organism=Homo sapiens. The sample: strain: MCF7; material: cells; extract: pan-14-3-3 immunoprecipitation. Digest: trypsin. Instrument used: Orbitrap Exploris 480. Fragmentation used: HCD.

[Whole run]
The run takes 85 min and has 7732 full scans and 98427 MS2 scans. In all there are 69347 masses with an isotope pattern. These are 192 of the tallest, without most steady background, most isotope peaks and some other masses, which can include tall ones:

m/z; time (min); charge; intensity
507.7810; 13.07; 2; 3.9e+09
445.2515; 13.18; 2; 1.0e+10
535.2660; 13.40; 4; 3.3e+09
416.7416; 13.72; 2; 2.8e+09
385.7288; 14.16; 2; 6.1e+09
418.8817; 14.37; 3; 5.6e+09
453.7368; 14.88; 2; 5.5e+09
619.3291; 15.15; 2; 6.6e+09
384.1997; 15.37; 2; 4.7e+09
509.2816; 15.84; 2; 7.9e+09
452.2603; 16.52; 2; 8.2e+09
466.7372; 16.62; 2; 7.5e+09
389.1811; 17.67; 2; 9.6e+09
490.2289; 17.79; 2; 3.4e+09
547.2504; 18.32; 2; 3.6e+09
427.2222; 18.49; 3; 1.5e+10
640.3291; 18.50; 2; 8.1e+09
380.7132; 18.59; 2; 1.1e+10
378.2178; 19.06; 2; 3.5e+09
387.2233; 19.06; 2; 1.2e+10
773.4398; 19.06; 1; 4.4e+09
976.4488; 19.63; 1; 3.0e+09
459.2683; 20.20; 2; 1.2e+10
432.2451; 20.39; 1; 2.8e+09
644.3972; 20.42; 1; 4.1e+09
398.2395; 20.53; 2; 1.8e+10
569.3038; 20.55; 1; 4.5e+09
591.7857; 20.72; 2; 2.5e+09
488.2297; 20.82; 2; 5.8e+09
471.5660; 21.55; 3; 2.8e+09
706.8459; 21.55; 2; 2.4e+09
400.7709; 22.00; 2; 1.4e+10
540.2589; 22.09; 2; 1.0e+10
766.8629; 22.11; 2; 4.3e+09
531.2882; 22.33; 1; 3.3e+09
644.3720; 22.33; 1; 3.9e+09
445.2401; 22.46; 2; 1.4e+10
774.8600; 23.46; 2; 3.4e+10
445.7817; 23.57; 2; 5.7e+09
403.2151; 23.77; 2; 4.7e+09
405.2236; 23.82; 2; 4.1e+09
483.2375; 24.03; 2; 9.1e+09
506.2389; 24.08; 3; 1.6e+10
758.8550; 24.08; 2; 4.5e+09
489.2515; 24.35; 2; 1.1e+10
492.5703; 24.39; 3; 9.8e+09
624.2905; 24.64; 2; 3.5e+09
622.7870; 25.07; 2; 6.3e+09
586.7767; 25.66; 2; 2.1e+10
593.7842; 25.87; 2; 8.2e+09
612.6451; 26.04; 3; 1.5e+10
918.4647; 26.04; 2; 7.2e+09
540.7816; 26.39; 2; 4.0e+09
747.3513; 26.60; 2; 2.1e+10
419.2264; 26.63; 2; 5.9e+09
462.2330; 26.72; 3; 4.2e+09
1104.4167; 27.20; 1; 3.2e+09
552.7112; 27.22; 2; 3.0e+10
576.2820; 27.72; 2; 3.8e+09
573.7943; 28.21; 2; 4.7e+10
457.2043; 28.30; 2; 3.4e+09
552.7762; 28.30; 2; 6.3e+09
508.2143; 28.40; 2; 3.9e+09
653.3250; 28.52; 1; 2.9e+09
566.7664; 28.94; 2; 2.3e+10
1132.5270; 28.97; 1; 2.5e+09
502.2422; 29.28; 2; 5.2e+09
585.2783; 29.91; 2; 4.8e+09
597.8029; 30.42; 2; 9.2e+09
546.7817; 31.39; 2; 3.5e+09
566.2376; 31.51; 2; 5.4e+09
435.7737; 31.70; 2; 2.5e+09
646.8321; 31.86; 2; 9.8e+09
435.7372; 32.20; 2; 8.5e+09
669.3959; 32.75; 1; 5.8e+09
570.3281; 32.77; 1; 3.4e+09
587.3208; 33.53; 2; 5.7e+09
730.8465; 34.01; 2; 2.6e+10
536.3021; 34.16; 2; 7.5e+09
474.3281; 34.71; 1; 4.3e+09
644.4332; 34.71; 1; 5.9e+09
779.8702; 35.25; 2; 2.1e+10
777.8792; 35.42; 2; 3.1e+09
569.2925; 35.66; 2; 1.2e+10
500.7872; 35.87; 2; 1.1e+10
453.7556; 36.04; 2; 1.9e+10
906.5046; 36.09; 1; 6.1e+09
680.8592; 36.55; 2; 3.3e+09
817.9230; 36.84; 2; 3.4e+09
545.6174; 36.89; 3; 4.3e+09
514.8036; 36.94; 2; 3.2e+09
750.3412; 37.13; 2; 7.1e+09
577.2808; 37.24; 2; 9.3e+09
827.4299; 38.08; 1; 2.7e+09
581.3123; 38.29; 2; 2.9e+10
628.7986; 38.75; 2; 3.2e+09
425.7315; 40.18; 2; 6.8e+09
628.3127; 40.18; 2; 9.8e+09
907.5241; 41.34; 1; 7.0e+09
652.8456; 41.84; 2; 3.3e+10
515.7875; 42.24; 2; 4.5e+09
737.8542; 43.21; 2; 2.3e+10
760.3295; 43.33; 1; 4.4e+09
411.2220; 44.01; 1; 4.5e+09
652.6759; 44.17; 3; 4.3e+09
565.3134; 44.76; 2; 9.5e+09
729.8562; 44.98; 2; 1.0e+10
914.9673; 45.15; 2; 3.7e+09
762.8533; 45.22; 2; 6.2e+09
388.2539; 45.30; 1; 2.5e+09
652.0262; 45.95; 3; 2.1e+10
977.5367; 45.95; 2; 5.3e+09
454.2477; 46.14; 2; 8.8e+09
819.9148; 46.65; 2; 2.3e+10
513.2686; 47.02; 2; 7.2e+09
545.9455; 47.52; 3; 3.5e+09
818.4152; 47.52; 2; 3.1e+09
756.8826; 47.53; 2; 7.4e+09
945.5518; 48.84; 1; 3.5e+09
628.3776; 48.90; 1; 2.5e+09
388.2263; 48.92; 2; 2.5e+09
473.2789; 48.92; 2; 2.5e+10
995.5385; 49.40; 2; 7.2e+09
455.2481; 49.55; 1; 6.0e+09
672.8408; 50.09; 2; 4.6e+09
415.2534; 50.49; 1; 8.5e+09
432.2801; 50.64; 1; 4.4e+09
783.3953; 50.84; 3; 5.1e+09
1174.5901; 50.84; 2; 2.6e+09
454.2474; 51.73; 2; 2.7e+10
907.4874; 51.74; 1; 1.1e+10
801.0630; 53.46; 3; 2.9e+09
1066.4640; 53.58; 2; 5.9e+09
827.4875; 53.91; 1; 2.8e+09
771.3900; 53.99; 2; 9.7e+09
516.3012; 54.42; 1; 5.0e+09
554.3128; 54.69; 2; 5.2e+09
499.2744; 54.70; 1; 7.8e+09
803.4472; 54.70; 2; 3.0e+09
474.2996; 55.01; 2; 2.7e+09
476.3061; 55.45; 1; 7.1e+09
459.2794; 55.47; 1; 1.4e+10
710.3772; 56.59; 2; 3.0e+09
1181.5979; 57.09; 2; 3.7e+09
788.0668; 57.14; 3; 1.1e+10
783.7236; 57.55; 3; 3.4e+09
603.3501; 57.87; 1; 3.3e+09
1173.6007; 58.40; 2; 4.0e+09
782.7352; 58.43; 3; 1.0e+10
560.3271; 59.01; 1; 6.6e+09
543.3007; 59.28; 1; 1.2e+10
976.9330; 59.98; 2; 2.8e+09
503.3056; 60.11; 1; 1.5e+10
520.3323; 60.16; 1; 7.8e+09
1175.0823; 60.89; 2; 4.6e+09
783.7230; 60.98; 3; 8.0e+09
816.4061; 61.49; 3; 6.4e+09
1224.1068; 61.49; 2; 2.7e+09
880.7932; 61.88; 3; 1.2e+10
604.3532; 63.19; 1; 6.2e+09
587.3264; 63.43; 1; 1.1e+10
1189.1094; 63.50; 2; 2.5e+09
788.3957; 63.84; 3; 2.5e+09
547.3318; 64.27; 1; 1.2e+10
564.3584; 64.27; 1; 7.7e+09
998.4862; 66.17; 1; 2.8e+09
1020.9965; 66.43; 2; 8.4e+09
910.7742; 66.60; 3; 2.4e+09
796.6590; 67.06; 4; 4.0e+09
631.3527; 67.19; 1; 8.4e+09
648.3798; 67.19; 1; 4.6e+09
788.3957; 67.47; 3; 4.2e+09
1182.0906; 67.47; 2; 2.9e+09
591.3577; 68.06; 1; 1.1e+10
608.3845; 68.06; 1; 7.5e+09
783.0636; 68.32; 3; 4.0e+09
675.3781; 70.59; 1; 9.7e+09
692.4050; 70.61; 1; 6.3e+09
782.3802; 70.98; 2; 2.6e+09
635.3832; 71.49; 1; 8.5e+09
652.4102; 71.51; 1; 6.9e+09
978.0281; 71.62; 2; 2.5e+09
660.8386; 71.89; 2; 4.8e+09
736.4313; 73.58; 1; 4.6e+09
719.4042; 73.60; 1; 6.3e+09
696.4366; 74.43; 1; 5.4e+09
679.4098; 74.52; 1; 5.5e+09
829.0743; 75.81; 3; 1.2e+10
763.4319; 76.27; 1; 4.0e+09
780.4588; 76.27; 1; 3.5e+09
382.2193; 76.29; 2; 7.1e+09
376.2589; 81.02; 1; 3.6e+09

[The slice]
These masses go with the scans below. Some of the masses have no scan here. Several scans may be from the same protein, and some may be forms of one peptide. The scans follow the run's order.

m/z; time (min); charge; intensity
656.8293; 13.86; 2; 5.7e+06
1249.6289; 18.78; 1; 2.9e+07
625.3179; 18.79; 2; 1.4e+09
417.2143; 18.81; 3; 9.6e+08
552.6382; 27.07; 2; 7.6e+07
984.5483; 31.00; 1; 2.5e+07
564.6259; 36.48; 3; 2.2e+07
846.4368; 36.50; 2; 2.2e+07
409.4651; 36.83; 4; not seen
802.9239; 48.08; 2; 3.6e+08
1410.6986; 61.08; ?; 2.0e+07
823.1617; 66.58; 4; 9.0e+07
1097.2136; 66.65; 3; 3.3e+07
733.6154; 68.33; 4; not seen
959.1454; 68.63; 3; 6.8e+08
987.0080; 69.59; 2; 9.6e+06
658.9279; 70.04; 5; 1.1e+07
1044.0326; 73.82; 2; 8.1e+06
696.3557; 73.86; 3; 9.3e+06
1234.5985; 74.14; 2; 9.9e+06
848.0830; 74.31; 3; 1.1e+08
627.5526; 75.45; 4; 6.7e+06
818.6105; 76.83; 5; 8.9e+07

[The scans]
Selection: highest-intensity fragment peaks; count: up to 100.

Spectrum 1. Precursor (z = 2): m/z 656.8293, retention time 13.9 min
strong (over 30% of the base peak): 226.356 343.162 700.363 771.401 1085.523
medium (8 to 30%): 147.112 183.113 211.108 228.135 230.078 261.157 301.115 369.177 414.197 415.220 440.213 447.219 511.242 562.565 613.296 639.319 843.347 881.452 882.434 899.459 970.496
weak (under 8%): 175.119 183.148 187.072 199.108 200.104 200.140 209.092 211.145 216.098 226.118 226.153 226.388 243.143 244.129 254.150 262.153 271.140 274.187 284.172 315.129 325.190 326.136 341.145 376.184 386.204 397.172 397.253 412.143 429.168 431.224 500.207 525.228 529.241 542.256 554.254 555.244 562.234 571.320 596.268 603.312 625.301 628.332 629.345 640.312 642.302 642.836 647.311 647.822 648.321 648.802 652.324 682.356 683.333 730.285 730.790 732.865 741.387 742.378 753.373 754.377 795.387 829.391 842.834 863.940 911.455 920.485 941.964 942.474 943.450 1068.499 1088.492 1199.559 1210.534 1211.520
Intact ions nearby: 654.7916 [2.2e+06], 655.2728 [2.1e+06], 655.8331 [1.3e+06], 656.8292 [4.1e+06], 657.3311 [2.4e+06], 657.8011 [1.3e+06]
Ions assigned:
y1+ 147.112
y2+ 261.157
y3+ 376.184
y4+ 447.219
y5+ 603.312
y6+ 700.363
y7+ 771.401
y7++ 386.204
y8+ 899.459
y9+ 970.496
y10+ 1085.523
y11+ 1199.559
b2+ 228.135
b3+ 343.162
b4+ 414.197
b5+ 542.256
b6+ 613.296
y2-H2O+ 243.143
y2-NH3+ 244.129
y6-H2O+ 682.356
y6-NH3+ 683.333
y7-NH3+ 754.377
y8-H2O+ 881.452
y8-NH3+ 882.434
y10-NH3+ 1068.499
b2-NH3+ 211.108
b3-NH3+ 326.136
b4-NH3+ 397.172
b5-NH3+ 525.228
b6-NH3+ 596.268
a2+ 200.140
precursor-H2O++ 647.822
precursor-NH3++ 648.321
int DA 187.072
int AQ 200.104
int PK[Formyl]-CO 226.153
int ND 230.078
int PK[Formyl] 254.150
int AQA 271.140
int NDA 301.115
int DAQ 315.129
int APK[Formyl] 325.190
int PK[Formyl]AD 440.213
int PK[Formyl]ADN 554.254
Putative peptide: LNDAQAPK[Formyl]ADNK
Estimated confidence: very likely, 90%
Could also be: n/a
Source protein: Immunoglobulin G-binding protein A (spa, P38507, Staphylococcus aureus), a common contaminant

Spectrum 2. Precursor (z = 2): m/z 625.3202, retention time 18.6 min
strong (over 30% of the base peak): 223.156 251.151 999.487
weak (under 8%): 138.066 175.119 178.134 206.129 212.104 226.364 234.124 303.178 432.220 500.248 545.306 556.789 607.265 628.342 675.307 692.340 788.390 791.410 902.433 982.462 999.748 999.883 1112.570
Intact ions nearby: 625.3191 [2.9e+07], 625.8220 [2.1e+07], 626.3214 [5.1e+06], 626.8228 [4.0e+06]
Ions assigned:
y1+ 175.119
y2+ 303.178
y3+ 432.220
y5+ 675.307
y6+ 788.390
y7+ 902.433
y8+ 999.487
y8++ 500.248
y9+ 1112.570
y9++ 556.789
b2+ 251.151
y8-NH3+ 982.462
a2+ 223.156
int PN 212.104
Putative peptide: HLPNLNEEQR
Estimated confidence: near certain, 99%
Could also be: n/a
Source protein: Immunoglobulin G-binding protein A (spa, P38507, Staphylococcus aureus), a common contaminant

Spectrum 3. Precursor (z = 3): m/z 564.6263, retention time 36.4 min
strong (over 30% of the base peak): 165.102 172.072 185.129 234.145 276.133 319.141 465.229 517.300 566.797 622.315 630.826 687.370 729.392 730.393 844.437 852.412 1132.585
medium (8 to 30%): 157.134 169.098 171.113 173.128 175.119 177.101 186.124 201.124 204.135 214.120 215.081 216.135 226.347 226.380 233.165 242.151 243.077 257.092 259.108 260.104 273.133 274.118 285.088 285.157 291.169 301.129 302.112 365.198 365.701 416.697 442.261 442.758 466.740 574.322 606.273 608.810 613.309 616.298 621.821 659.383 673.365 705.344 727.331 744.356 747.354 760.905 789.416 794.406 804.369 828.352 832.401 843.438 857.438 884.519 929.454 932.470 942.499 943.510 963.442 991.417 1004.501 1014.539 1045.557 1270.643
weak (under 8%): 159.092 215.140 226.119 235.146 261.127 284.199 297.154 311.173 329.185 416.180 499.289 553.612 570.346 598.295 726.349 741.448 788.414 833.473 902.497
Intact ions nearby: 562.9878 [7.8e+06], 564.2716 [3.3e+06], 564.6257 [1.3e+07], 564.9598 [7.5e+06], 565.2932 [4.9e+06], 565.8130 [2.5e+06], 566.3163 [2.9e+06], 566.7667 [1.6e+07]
Ions assigned:
y2+ 234.145
y5+ 517.300
y7+ 747.354
y8+ 932.470
y8++ 466.740
y9+ 1045.557
y10+ 1132.585
y10++ 566.797
y11++ 630.826
y12++ 687.370
y13++ 760.905
y14++ 789.416
b2+ 172.072
b3+ 319.141
y2-H2O+ 216.135
y5-H2O+ 499.289
y11-H2O++ 621.821
y11-NH3++ 622.315
b3-H2O+ 301.129
b3-NH3+ 302.112
int IQS-H2O 311.173
int IQS 329.185
int K[Carbamidomethyl]DD 416.180
Putative peptide: NGFIQSLK[Carbamidomethyl]DDPSVSK
Estimated confidence: likely, 70%
Could also be: n/a
Source protein: Immunoglobulin G-binding protein A (spa, P38507, Staphylococcus aureus), a common contaminant, if the peptide is right

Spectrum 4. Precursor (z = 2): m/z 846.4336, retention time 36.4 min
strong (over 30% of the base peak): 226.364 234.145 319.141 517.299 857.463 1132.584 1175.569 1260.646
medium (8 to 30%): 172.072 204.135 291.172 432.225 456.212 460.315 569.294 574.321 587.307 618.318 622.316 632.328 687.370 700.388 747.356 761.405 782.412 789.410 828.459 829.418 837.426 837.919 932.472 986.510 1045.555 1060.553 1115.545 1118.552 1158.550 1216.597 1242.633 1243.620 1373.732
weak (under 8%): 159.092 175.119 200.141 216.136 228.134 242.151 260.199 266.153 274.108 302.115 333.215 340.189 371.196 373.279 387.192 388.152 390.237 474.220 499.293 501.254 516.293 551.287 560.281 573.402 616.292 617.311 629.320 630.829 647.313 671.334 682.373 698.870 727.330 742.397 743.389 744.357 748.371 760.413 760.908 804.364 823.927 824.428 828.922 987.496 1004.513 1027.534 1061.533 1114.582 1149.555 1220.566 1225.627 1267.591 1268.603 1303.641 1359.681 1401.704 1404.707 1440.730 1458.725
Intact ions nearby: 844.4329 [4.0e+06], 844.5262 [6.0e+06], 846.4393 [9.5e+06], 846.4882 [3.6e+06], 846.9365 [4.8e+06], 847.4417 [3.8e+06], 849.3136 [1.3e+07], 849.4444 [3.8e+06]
Ions assigned:
y2+ 234.145
y3+ 333.215
y5+ 517.299
y6+ 632.328
y7+ 747.356
y8+ 932.472
y9+ 1045.555
y10+ 1132.584
y11+ 1260.646
y11++ 630.829
y12+ 1373.732
y12++ 687.370
y13++ 760.908
y14++ 789.410
b2+ 172.072
b3+ 319.141
b4+ 432.225
b5+ 560.281
b6+ 647.313
b9+ 1060.553
b10+ 1175.569
b13+ 1458.725
y2-H2O+ 216.136
y5-H2O+ 499.293
y9-H2O+ 1027.534
y10-H2O+ 1114.582
y11-H2O+ 1242.633
y11-NH3+ 1243.620
y11-NH3++ 622.316
b3-NH3+ 302.115
b7-H2O+ 742.397
b10-NH3+ 1158.550
b12-H2O++ 671.334
b13-H2O+ 1440.730
precursor-H2O++ 837.426
precursor-NH3++ 837.919
int IQ 242.151
int PSVS 371.196
y13++ iso1 761.405
Putative peptide: NGFIQSLK[Carbamidomethyl]DDPSVSK
Estimated confidence: likely, 75%
Could also be: n/a
Source protein: Immunoglobulin G-binding protein A (spa, P38507, Staphylococcus aureus), a common contaminant, if the peptide is right

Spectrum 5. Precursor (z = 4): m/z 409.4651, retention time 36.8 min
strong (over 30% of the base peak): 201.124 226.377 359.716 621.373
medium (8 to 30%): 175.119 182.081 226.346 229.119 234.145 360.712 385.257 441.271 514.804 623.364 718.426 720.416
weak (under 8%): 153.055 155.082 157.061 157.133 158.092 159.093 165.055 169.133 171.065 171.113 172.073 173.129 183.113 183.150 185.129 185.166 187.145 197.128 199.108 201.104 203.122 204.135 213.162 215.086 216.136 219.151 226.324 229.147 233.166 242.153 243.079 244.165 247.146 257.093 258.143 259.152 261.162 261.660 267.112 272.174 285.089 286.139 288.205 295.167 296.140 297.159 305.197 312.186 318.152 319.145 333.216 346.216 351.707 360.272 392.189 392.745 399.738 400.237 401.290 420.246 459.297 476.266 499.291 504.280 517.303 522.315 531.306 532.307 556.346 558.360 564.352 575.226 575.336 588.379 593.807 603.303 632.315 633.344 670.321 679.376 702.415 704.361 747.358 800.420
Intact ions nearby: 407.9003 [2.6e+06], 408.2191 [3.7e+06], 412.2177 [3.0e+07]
Ions assigned:
y2+ 234.145
y3+ 333.216
y4+ 420.246
y5+ 517.303
y5++ 259.152
y6+ 632.315
y7+ 747.358
b2+ 172.073
b3+ 319.145
y2-H2O+ 216.136
y5-H2O+ 499.291
y11-NH3++ 593.807
Putative peptide: NGFIQSLKDDPSVSK
Estimated confidence: very likely, 90%
Could also be: n/a
Source protein: Immunoglobulin G-binding protein A (spa, P38507, Staphylococcus aureus), a common contaminant
Looks chimeric with: VPGYLLR (2+, m/z 409.25): y1+ 175.119, b2+ 197.128, y2+ 288.205, y3+ 401.290, y4+ 564.352, y5+ 621.373, y6+ 718.426

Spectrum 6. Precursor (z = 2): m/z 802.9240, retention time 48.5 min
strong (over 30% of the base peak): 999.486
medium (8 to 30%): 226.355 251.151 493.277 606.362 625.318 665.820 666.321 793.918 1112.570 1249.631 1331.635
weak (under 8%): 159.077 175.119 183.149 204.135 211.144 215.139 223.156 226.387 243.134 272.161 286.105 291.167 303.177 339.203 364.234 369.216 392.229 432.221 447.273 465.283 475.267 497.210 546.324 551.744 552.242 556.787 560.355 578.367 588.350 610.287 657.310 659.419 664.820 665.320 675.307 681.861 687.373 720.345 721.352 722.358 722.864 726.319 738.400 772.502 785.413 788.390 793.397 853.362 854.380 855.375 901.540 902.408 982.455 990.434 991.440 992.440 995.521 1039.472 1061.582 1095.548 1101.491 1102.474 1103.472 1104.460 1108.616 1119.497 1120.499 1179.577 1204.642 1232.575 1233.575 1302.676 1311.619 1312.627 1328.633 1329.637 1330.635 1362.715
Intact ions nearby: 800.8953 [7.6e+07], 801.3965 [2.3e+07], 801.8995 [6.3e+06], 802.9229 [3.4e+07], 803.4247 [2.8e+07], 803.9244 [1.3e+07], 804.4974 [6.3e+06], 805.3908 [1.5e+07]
Compared with scan 2, the neutral mass is about 355.21 Da heavier. Recurring here: scan 2's y1+, y2+, y3+, y5+, y6+, y8+, y9+ and y9++. Shifted by that mass: scan 2's b2+ to 606.362 (b5+ here).
Ions assigned:
y1+ 175.119
y2+ 303.177
y3+ 432.221
y5+ 675.307
y6+ 788.390
y8+ 999.486
y9+ 1112.570
y9++ 556.787
y10+ 1249.631
y10++ 625.318
y11+ 1362.715
y11++ 681.861
y12++ 738.400
b2+ 243.134
b4+ 493.277
b5+ 606.362
b11+ 1302.676
y8-NH3+ 982.455
y9-NH3+ 1095.548
b4-H2O+ 475.267
b5-H2O+ 588.350
a2+ 215.139
a4+ 465.283
a5+ 578.367
precursor-H2O++ 793.918
int LP-CO 183.149
int LP 211.144
int LH-CO 223.156
int LH 251.151
int ILH 364.234
Putative peptide: EILHLPNLNEEQR
Estimated confidence: near certain, 99%
Could also be: n/a
Source protein: Immunoglobulin G-binding protein A (spa, P38507, Staphylococcus aureus), a common contaminant

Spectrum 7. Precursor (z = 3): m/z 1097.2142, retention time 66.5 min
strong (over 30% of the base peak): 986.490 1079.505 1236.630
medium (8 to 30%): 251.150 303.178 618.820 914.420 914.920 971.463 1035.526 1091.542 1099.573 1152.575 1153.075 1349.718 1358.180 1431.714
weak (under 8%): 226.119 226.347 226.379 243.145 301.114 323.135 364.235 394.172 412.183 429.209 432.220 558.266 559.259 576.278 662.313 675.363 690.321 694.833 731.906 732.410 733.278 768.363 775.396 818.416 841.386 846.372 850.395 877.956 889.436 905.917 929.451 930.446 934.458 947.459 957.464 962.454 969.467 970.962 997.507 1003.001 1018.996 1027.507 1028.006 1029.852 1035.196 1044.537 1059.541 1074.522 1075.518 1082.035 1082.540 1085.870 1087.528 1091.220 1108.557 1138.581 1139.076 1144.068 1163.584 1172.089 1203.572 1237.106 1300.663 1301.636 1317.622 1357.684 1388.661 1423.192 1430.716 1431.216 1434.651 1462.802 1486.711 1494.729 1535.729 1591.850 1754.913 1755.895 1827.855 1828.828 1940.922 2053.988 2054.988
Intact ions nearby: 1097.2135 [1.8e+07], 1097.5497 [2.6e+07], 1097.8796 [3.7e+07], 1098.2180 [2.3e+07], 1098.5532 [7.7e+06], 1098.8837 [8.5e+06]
Ions assigned:
y2+ 303.178
y3+ 432.220
y5+ 662.313
y6+ 775.396
y7+ 889.436
y8+ 986.490
y9+ 1099.573
y10+ 1236.630
y10++ 618.820
y11+ 1349.718
y11++ 675.363
y12+ 1462.802
y12++ 731.906
y13+ 1591.850
y14+ 1754.913
y14++ 877.956
y19++ 1172.089
y21++ 1300.663
y22++ 1357.684
y23++ 1431.216
y25+++ 1035.196
b3+ 301.114
b4+ 429.209
b5+ 576.278
b6+ 690.321
b7+ 818.416
b8+ 947.459
b9+ 1075.518
b10+ 1203.572
b11+ 1317.622
b12+ 1388.661
b12++ 694.833
b13+ 1535.729
b13++ 768.363
b15++ 914.420
b16+ 1940.922
b16++ 970.962
b17+ 2053.988
b17++ 1027.507
b19++ 1152.575
y8-NH3+ 969.467
y9-NH3+ 1082.540
y17-NH3++ 1035.526
y19-NH3++ 1163.584
b4-NH3+ 412.183
b5-H2O+ 558.266
b8-H2O+ 929.451
b14-NH3++ 841.386
b16-NH3++ 962.454
b17-NH3++ 1018.996
b18-NH3++ 1087.528
b19-NH3++ 1144.068
precursor-H2O+++ 1091.220
precursor-NH3+++ 1091.542
int NK 243.145
int LH 251.150
int ILH 364.235
y12++ iso1 732.410
b15++ iso1 914.920
b8-H2O+ iso1 930.446
b16++ iso1 971.463
b17++ iso1 1028.006
b19++ iso1 1153.075
y22++ iso1 1358.180
y23++ iso1 1431.714
b17+ iso1 2054.988
Putative peptide: ADNKFNKEQQNAFYEILHLPNLTEEQR
Estimated confidence: near certain, 99%
Could also be: n/a
Source protein: Immunoglobulin G-binding protein A (spa, P38507, Staphylococcus aureus), a common contaminant

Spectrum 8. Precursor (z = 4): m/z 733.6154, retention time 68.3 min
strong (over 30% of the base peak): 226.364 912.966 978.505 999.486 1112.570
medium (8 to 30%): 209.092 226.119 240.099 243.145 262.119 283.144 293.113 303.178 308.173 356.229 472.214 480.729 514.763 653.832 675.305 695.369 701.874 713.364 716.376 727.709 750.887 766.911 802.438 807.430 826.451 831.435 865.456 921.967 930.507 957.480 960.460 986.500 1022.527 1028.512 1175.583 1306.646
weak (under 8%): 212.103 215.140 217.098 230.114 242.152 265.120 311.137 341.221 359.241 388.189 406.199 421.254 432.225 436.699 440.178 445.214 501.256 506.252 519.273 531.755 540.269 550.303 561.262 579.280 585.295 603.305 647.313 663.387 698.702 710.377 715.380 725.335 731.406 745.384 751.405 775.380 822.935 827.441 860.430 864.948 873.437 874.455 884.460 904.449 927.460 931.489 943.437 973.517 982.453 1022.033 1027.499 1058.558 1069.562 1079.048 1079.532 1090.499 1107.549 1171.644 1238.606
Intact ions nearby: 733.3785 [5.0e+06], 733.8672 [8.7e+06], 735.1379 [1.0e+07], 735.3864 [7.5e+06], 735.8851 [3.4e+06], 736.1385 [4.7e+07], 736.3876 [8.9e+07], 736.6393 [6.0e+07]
Relative to scan 6, the neutral mass is about 1326.60 Da heavier. Recurring here: scan 6's y2+, y3+, y5+, y8+ and y9+.
Ions assigned:
y2+ 303.178
y3+ 432.225
y4+ 561.262
y5+ 675.305
y8+ 999.486
y9+ 1112.570
y10+ 1306.646
y10++ 653.832
y11++ 710.377
y12++ 766.911
y13++ 831.435
y14++ 912.966
y15++ 986.500
y16++ 1022.033
y17++ 1079.048
b2+ 262.119
b5+ 647.313
b6+ 775.380
b6++ 388.189
b7++ 445.214
b8+ 960.460
b8++ 480.729
y8-NH3+ 982.453
y13-NH3++ 822.935
y14-NH3++ 904.449
b7-NH3++ 436.699
b8-NH3+ 943.437
b8-NH3++ 472.214
b9-NH3+ 1090.499
int YEI 406.199
int ILH[Carbamidomethyl] 421.254
y16++ iso1 1022.527
Putative peptide: FNKEQQNAFYEILH[Carbamidomethyl]LPNLNEEQR
Estimated confidence: likely, 75%
Could also be: n/a
Source protein: Immunoglobulin G-binding protein A (spa, P38507, Staphylococcus aureus), a common contaminant, if the peptide is right

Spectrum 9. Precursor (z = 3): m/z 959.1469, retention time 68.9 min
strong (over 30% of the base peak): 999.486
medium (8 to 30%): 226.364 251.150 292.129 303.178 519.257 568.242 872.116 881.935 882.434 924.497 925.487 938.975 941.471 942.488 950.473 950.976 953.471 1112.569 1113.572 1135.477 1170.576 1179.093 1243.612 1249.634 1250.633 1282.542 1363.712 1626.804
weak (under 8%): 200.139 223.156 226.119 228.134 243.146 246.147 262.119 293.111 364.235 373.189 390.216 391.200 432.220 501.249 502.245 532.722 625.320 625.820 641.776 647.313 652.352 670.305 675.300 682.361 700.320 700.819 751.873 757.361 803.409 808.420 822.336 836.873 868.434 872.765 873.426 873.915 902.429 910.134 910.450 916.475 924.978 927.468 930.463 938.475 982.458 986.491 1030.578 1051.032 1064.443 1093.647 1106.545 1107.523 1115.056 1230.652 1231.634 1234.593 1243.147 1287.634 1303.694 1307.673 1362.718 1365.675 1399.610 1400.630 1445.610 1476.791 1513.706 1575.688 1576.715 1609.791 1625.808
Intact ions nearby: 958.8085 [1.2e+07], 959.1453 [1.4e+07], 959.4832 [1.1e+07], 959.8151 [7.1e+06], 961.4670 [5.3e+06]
Ions assigned: -
Putative peptide: unknown

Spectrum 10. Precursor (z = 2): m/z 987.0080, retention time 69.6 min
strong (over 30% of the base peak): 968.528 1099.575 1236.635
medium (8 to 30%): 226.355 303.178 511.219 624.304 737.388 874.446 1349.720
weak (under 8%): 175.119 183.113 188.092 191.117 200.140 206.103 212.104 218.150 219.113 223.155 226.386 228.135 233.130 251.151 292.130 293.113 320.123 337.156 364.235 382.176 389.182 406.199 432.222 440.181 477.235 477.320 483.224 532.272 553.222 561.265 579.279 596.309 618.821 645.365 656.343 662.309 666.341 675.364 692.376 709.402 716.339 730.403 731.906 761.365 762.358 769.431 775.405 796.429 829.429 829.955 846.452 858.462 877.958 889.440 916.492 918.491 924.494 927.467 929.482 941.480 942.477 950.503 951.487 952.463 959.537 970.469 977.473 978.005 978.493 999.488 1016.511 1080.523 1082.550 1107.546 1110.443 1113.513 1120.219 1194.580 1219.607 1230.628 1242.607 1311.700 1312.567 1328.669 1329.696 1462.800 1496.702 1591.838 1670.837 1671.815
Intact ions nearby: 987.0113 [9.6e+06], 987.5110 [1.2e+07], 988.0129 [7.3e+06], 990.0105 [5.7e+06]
Relative to scan 7, this peptide measures about 1316.62 Da lighter. Shared peaks include scan 7's y10+, y10++, y11+, y11++, y12+, y12++, y13+ and y14++. Shifted by that mass: scan 7's b13+ to 219.113 (b2+ here), b16+ to 624.304 (b5+ here).
Ions assigned:
y1+ 175.119
y2+ 303.178
y3+ 432.222
y4+ 561.265
y5+ 662.309
y7+ 889.440
y9+ 1099.575
y10+ 1236.635
y10++ 618.821
y11+ 1349.720
y11++ 675.364
y12+ 1462.800
y12++ 731.906
y13+ 1591.838
y13++ 796.429
y14++ 877.958
y15++ 951.487
b2+ 219.113
b3+ 382.176
b4+ 511.219
b5+ 624.304
b6+ 737.388
b7+ 874.446
b11+ 1311.700
b14+ 1670.837
y9-NH3+ 1082.550
y10-NH3+ 1219.607
a2+ 191.117
a4+ 483.224
a5+ 596.309
a7+ 846.452
precursor-H2O++ 978.005
precursor-NH3++ 978.493
int NL-CO 200.140
int PN 212.104
int LH-CO 223.155
int NL 228.135
int LH 251.151
int YE 293.113
int ILH 364.235
int YEI 406.199
int FYE 440.181
int ILHL 477.320
Putative peptide: AFYEILHLPNLTEEQR
Estimated confidence: very likely, 95%
Could also be: n/a
Source protein: Immunoglobulin G-binding protein A (spa, P38507, Staphylococcus aureus), a common contaminant

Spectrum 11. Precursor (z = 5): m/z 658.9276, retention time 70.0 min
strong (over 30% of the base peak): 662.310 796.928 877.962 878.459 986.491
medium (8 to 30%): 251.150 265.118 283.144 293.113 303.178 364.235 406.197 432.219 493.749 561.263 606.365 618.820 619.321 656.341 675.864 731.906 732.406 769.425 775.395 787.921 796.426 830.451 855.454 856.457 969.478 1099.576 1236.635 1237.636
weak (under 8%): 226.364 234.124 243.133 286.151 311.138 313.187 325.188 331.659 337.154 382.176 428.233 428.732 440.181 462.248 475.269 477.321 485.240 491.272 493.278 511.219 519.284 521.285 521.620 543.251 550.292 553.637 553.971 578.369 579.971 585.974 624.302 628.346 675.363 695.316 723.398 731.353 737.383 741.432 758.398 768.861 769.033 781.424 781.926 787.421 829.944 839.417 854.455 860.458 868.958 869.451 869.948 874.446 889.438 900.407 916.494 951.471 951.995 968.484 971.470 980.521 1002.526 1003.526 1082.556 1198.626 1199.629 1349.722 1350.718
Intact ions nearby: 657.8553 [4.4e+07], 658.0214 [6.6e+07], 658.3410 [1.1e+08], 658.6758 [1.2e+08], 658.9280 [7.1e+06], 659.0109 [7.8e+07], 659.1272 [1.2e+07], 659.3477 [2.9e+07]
Ions assigned:
y2+ 303.178
y3+ 432.219
y4+ 561.263
y5+ 662.310
y5++ 331.659
y6+ 775.395
y7+ 889.438
y8+ 986.491
y8++ 493.749
y9+ 1099.576
y9++ 550.292
y10+ 1236.635
y10++ 618.820
y11+ 1349.722
y11++ 675.363
y12++ 731.906
y13++ 796.426
y14++ 877.962
b13++ 768.861
b18+++ 731.353
b21+++ 839.417
y2-NH3+ 286.151
y4-H2O+ 543.251
y8-H2O+ 968.484
y8-NH3++ 485.240
y9-NH3+ 1082.556
y12-NH3++ 723.398
y13-H2O++ 787.421
y13-NH3++ 787.921
y14-H2O++ 868.958
y14-NH3++ 869.451
b6-NH3++ 337.154
int EI 243.133
int LH 251.150
int YE-CO 265.118
int FY-CO 283.144
int YE 293.113
int FY 311.138
int LPN 325.188
int ILH 364.235
int AFY 382.176
int YEI 406.197
int FYE 440.181
int HLPN 462.248
int ILHL 477.321
int EILH 493.278
int AFYE 511.219
int YEIL 519.284
y10++ iso1 619.321
y11++ iso1 675.864
y12++ iso1 732.406
y13++ iso1 796.928
y14-NH3++ iso1 869.948
y10+ iso1 1237.636
y11+ iso1 1350.718
Putative peptide: ADNKFNKEQQN[Deamidated]AFYEILHLPNLTEEQR
Estimated confidence: long shot, 35%
Could also be: ADN[Deamidated]KFNKEQQNAFYEILHLPNLTEEQR (long shot, 25%); ADNKFN[Deamidated]KEQQNAFYEILHLPNLTEEQR (long shot, 20%); ADNKFNKEQQ[Deamidated]NAFYEILHLPNLTEEQR (long shot, 5%)
Same sequence; the site is what is uncertain.
Source protein: Immunoglobulin G-binding protein A (spa, P38507, Staphylococcus aureus), a common contaminant

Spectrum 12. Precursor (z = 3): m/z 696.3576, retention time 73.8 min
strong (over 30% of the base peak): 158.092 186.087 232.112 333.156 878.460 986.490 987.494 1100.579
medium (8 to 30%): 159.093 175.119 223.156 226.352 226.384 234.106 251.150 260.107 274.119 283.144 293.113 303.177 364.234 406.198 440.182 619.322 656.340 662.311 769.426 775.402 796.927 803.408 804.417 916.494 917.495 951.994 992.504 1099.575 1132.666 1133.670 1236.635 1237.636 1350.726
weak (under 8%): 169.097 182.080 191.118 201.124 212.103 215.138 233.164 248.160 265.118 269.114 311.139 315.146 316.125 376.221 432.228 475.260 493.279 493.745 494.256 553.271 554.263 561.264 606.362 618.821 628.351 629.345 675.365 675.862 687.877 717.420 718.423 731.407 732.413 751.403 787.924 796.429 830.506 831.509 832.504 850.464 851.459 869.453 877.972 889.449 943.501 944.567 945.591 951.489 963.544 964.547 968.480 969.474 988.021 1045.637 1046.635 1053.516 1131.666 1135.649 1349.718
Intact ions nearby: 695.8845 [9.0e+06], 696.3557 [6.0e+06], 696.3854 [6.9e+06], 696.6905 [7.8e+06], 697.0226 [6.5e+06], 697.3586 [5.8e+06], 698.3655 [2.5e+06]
Against scan 10, the neutral mass is about 114.05 Da heavier. The peaks in common include that scan's y5+, y9+, y10+, y10++, y11+, y11++, y13++ and y15++. Shifted by that mass: scan 10's b2+ to 333.156 (b3+ here).
Ions assigned:
y1+ 175.119
y2+ 303.177
y4+ 561.264
y5+ 662.311
y6+ 775.402
y8+ 986.490
y8++ 493.745
y9+ 1099.575
y10+ 1236.635
y10++ 618.821
y11+ 1349.718
y11++ 675.365
y13++ 796.429
y15++ 951.489
b2+ 186.087
b3+ 333.156
y8-H2O+ 968.480
y14-NH3++ 869.453
b3-H2O+ 315.146
a2+ 158.092
int ILH 364.234
int YEI 406.198
int FYE 440.182
int EILH 493.279
y11++ iso1 675.862
y8+ iso1 987.494
Putative peptide: NAFYEILHLPNLTEEQR
Estimated confidence: near certain, 99%
Could also be: n/a
Source protein: Immunoglobulin G-binding protein A (spa, P38507, Staphylococcus aureus), a common contaminant

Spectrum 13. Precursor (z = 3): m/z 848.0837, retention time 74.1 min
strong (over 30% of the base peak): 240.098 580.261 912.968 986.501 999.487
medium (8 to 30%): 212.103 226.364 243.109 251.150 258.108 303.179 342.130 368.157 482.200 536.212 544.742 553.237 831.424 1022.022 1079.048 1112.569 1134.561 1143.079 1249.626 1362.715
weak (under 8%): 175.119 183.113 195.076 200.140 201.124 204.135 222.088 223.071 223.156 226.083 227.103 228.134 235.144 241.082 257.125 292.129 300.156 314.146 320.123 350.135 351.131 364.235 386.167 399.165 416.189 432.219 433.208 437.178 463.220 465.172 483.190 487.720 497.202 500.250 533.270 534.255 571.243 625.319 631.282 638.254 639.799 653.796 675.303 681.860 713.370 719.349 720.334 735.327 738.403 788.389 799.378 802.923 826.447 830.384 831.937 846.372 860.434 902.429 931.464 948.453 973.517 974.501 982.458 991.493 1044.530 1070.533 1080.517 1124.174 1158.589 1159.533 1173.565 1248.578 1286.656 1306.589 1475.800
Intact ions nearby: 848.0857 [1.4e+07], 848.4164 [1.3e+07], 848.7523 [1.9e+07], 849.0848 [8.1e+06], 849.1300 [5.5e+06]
Relative to scan 6, this peptide measures about 937.40 Da heavier. Shared peaks include scan 6's y6+, y8+, y9+, y10+, y10++, y11+, y11++ and y12++.
Ions assigned:
y1+ 175.119
y2+ 303.179
y3+ 432.219
y5+ 675.303
y6+ 788.389
y7+ 902.429
y8+ 999.487
y8++ 500.250
y9+ 1112.569
y10+ 1249.626
y10++ 625.319
y11+ 1362.715
y11++ 681.860
y12+ 1475.800
y12++ 738.403
y14++ 912.968
y15++ 986.501
y16++ 1022.022
y17++ 1079.048
y18++ 1143.079
b2+ 258.108
b3+ 386.167
b5+ 571.243
b16++ 991.493
y8-NH3+ 982.458
y17-NH3++ 1070.533
y18-NH3++ 1134.561
b2-H2O+ 240.098
b2-NH3+ 241.082
b3-H2O+ 368.157
b4-H2O+ 482.200
b4-NH3+ 483.190
b5-H2O+ 553.237
int NL-CO 200.140
int PN 212.103
int LH-CO 223.156
int NL 228.134
int QN 243.109
int LH 251.150
int QQ 257.125
int E[Carbamidomethyl]I 300.156
int QNA 314.146
int YE[Carbamidomethyl] 350.135
int ILH 364.235
int YE[Carbamidomethyl]I 463.220
int FYE[Carbamidomethyl] 497.202
Putative peptide: EQQNAFYE[Carbamidomethyl]ILHLPNLNEEQR
Estimated confidence: likely, 70%
Could also be: n/a
Source protein: Immunoglobulin G-binding protein A (spa, P38507, Staphylococcus aureus), a common contaminant, if the peptide is right

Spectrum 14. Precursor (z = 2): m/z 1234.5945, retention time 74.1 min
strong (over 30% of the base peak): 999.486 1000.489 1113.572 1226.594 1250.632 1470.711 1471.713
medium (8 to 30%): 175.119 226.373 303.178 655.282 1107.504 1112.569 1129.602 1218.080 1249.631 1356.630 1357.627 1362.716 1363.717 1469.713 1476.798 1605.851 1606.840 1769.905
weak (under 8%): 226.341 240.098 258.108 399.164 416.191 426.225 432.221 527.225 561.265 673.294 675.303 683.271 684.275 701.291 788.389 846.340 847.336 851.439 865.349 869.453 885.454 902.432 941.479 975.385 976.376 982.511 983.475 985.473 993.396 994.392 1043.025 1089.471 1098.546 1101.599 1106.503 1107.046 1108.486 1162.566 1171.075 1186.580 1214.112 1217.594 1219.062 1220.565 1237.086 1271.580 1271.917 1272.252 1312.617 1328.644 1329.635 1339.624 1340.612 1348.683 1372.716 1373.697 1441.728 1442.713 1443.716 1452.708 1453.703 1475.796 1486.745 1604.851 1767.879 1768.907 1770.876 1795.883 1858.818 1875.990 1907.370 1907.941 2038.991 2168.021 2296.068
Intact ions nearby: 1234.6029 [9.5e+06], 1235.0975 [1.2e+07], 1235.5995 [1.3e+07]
Ions assigned:
y1+ 175.119
y2+ 303.178
y3+ 432.221
y4+ 561.265
y5+ 675.303
y6+ 788.389
y7+ 902.432
y8+ 999.486
y9+ 1112.569
y10+ 1249.631
y11+ 1362.716
y12+ 1475.796
y13+ 1604.851
b2+ 258.108
b6+ 701.291
b8+ 993.396
b11+ 1356.630
b12+ 1469.713
b16+ 1907.941
b2-H2O+ 240.098
b6-H2O+ 683.271
b7-H2O+ 846.340
b7-NH3+ 847.336
b8-H2O+ 975.385
b8-NH3+ 976.376
a6+ 673.294
y8+ iso1 1000.489
Putative peptide: EQQN[Ammonia-loss]AFYEILHLPNLNEEQR
Estimated confidence: toss-up, 45%
Could also be: EQQ[Ammonia-loss]NAFYEILHLPNLNEEQR (long shot, 30%)
Same sequence; the site is what is uncertain.
Source protein: Immunoglobulin G-binding protein A (spa, P38507, Staphylococcus aureus), a common contaminant, if the peptide is right

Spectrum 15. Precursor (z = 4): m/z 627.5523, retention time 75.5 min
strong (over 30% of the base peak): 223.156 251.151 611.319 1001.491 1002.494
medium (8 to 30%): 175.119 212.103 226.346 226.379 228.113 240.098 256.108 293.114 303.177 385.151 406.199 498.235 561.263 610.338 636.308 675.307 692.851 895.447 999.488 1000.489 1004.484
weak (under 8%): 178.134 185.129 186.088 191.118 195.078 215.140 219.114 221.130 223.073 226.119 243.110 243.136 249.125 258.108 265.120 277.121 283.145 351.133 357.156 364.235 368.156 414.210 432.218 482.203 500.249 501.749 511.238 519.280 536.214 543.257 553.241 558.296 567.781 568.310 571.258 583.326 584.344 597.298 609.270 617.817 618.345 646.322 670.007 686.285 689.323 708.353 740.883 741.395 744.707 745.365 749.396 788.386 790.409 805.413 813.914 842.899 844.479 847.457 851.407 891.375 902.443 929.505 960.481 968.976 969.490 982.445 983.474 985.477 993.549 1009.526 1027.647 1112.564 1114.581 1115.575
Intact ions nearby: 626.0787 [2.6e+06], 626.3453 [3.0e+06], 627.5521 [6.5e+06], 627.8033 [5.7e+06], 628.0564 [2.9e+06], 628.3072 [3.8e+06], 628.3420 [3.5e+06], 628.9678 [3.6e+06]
Ions assigned: -
Putative peptide: not identified

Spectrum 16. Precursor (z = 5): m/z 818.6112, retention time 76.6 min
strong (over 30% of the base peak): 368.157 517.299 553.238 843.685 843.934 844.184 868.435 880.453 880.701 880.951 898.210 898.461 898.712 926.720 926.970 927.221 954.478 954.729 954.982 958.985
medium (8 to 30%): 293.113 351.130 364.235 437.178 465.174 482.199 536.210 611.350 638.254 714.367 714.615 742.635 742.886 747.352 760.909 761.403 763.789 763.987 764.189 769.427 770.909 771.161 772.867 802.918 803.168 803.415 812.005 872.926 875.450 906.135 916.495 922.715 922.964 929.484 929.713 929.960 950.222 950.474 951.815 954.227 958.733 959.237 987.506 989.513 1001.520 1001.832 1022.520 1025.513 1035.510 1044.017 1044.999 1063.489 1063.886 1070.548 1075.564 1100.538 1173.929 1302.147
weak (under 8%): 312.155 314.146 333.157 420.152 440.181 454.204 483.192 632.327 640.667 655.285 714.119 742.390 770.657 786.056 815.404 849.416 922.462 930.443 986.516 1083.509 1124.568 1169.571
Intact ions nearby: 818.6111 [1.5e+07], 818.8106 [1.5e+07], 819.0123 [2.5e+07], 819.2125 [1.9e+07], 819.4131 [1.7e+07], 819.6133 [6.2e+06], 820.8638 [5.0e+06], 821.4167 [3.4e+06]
Against scan 5, the neutral mass is about 2454.19 Da heavier. The peaks in common include scan 5's y5+, y6+ and y7+.
Ions assigned:
y5+ 517.299
y6+ 632.327
y7+ 747.352
y8+ 875.450
y10+ 1075.564
y14++ 760.909
y17+++ 640.667
y23++ 1302.147
y23+++ 868.435
y24+++ 906.135
y25+++ 951.815
y26+++ 989.513
y29+++ 1124.568
b14++ 849.416
b3-H2O+ 368.157
b4-H2O+ 482.199
b4-NH3+ 483.192
b5-H2O+ 553.238
int QNA 314.146
int NAF 333.157
int ILH 364.235
int FYE 440.181
Putative peptide: EQQNAFYEILHLPNLTEEQRN[Deamidated]GFIQSLKDDPSVSK
Estimated confidence: likely, 75%
Could also be: EQQNAFYEILHLPN[Deamidated]LTEEQRNGFIQSLKDDPSVSK (long shot, 5%)
Same sequence; the site is what is uncertain.
Source protein: Immunoglobulin G-binding protein A (spa, P38507, Staphylococcus aureus), a common contaminant, if the peptide is right

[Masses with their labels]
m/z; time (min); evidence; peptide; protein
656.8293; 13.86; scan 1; LNDAQAPK[Formyl]ADNK; spa of Staphylococcus aureus, a contaminant
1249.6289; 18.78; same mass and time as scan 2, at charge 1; HLPNLNEEQR; spa of Staphylococcus aureus, a contaminant
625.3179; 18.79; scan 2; HLPNLNEEQR; spa of Staphylococcus aureus, a contaminant
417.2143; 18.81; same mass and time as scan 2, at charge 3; HLPNLNEEQR; spa of Staphylococcus aureus, a contaminant
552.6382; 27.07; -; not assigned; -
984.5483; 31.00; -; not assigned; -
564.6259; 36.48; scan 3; NGFIQSLK[Carbamidomethyl]DDPSVSK (uncertain); spa of Staphylococcus aureus, a contaminant, if the peptide is right
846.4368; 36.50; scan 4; NGFIQSLK[Carbamidomethyl]DDPSVSK (uncertain); spa of Staphylococcus aureus, a contaminant, if the peptide is right
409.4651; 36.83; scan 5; NGFIQSLKDDPSVSK; spa of Staphylococcus aureus, a contaminant
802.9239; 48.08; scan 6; EILHLPNLNEEQR; spa of Staphylococcus aureus, a contaminant
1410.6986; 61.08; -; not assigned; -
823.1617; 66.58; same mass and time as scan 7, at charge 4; ADNKFNKEQQNAFYEILHLPNLTEEQR; spa of Staphylococcus aureus, a contaminant
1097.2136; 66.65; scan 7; ADNKFNKEQQNAFYEILHLPNLTEEQR; spa of Staphylococcus aureus, a contaminant
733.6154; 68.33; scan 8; FNKEQQNAFYEILH[Carbamidomethyl]LPNLNEEQR (uncertain); spa of Staphylococcus aureus, a contaminant, if the peptide is right
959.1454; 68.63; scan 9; not assigned; -
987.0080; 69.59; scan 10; AFYEILHLPNLTEEQR; spa of Staphylococcus aureus, a contaminant
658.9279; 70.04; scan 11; ADNKFNKEQQN[Deamidated]AFYEILHLPNLTEEQR (site uncertain); spa of Staphylococcus aureus, a contaminant
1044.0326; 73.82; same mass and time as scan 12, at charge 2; NAFYEILHLPNLTEEQR; spa of Staphylococcus aureus, a contaminant
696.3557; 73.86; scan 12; NAFYEILHLPNLTEEQR; spa of Staphylococcus aureus, a contaminant
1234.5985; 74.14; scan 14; EQQN[Ammonia-loss]AFYEILHLPNLNEEQR (only a guess); spa of Staphylococcus aureus, a contaminant, if the peptide is right
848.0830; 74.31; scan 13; EQQNAFYE[Carbamidomethyl]ILHLPNLNEEQR (uncertain); spa of Staphylococcus aureus, a contaminant, if the peptide is right
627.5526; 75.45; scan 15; not assigned; -
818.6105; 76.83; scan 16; EQQNAFYEILHLPNLTEEQRN[Deamidated]GFIQSLKDDPSVSK (uncertain); spa of Staphylococcus aureus, a contaminant, if the peptide is right

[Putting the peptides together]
- Scans 1, 2, 5, 6, 7, 10, 11 and 12: 7 peptides of Immunoglobulin G-binding protein A (spa, P38507, Staphylococcus aureus), a common contaminant. These scans cover residues 226-238 and 262-311 of its 508 residues. Scans 3, 4, 8, 13, 14 and 16 may belong here too.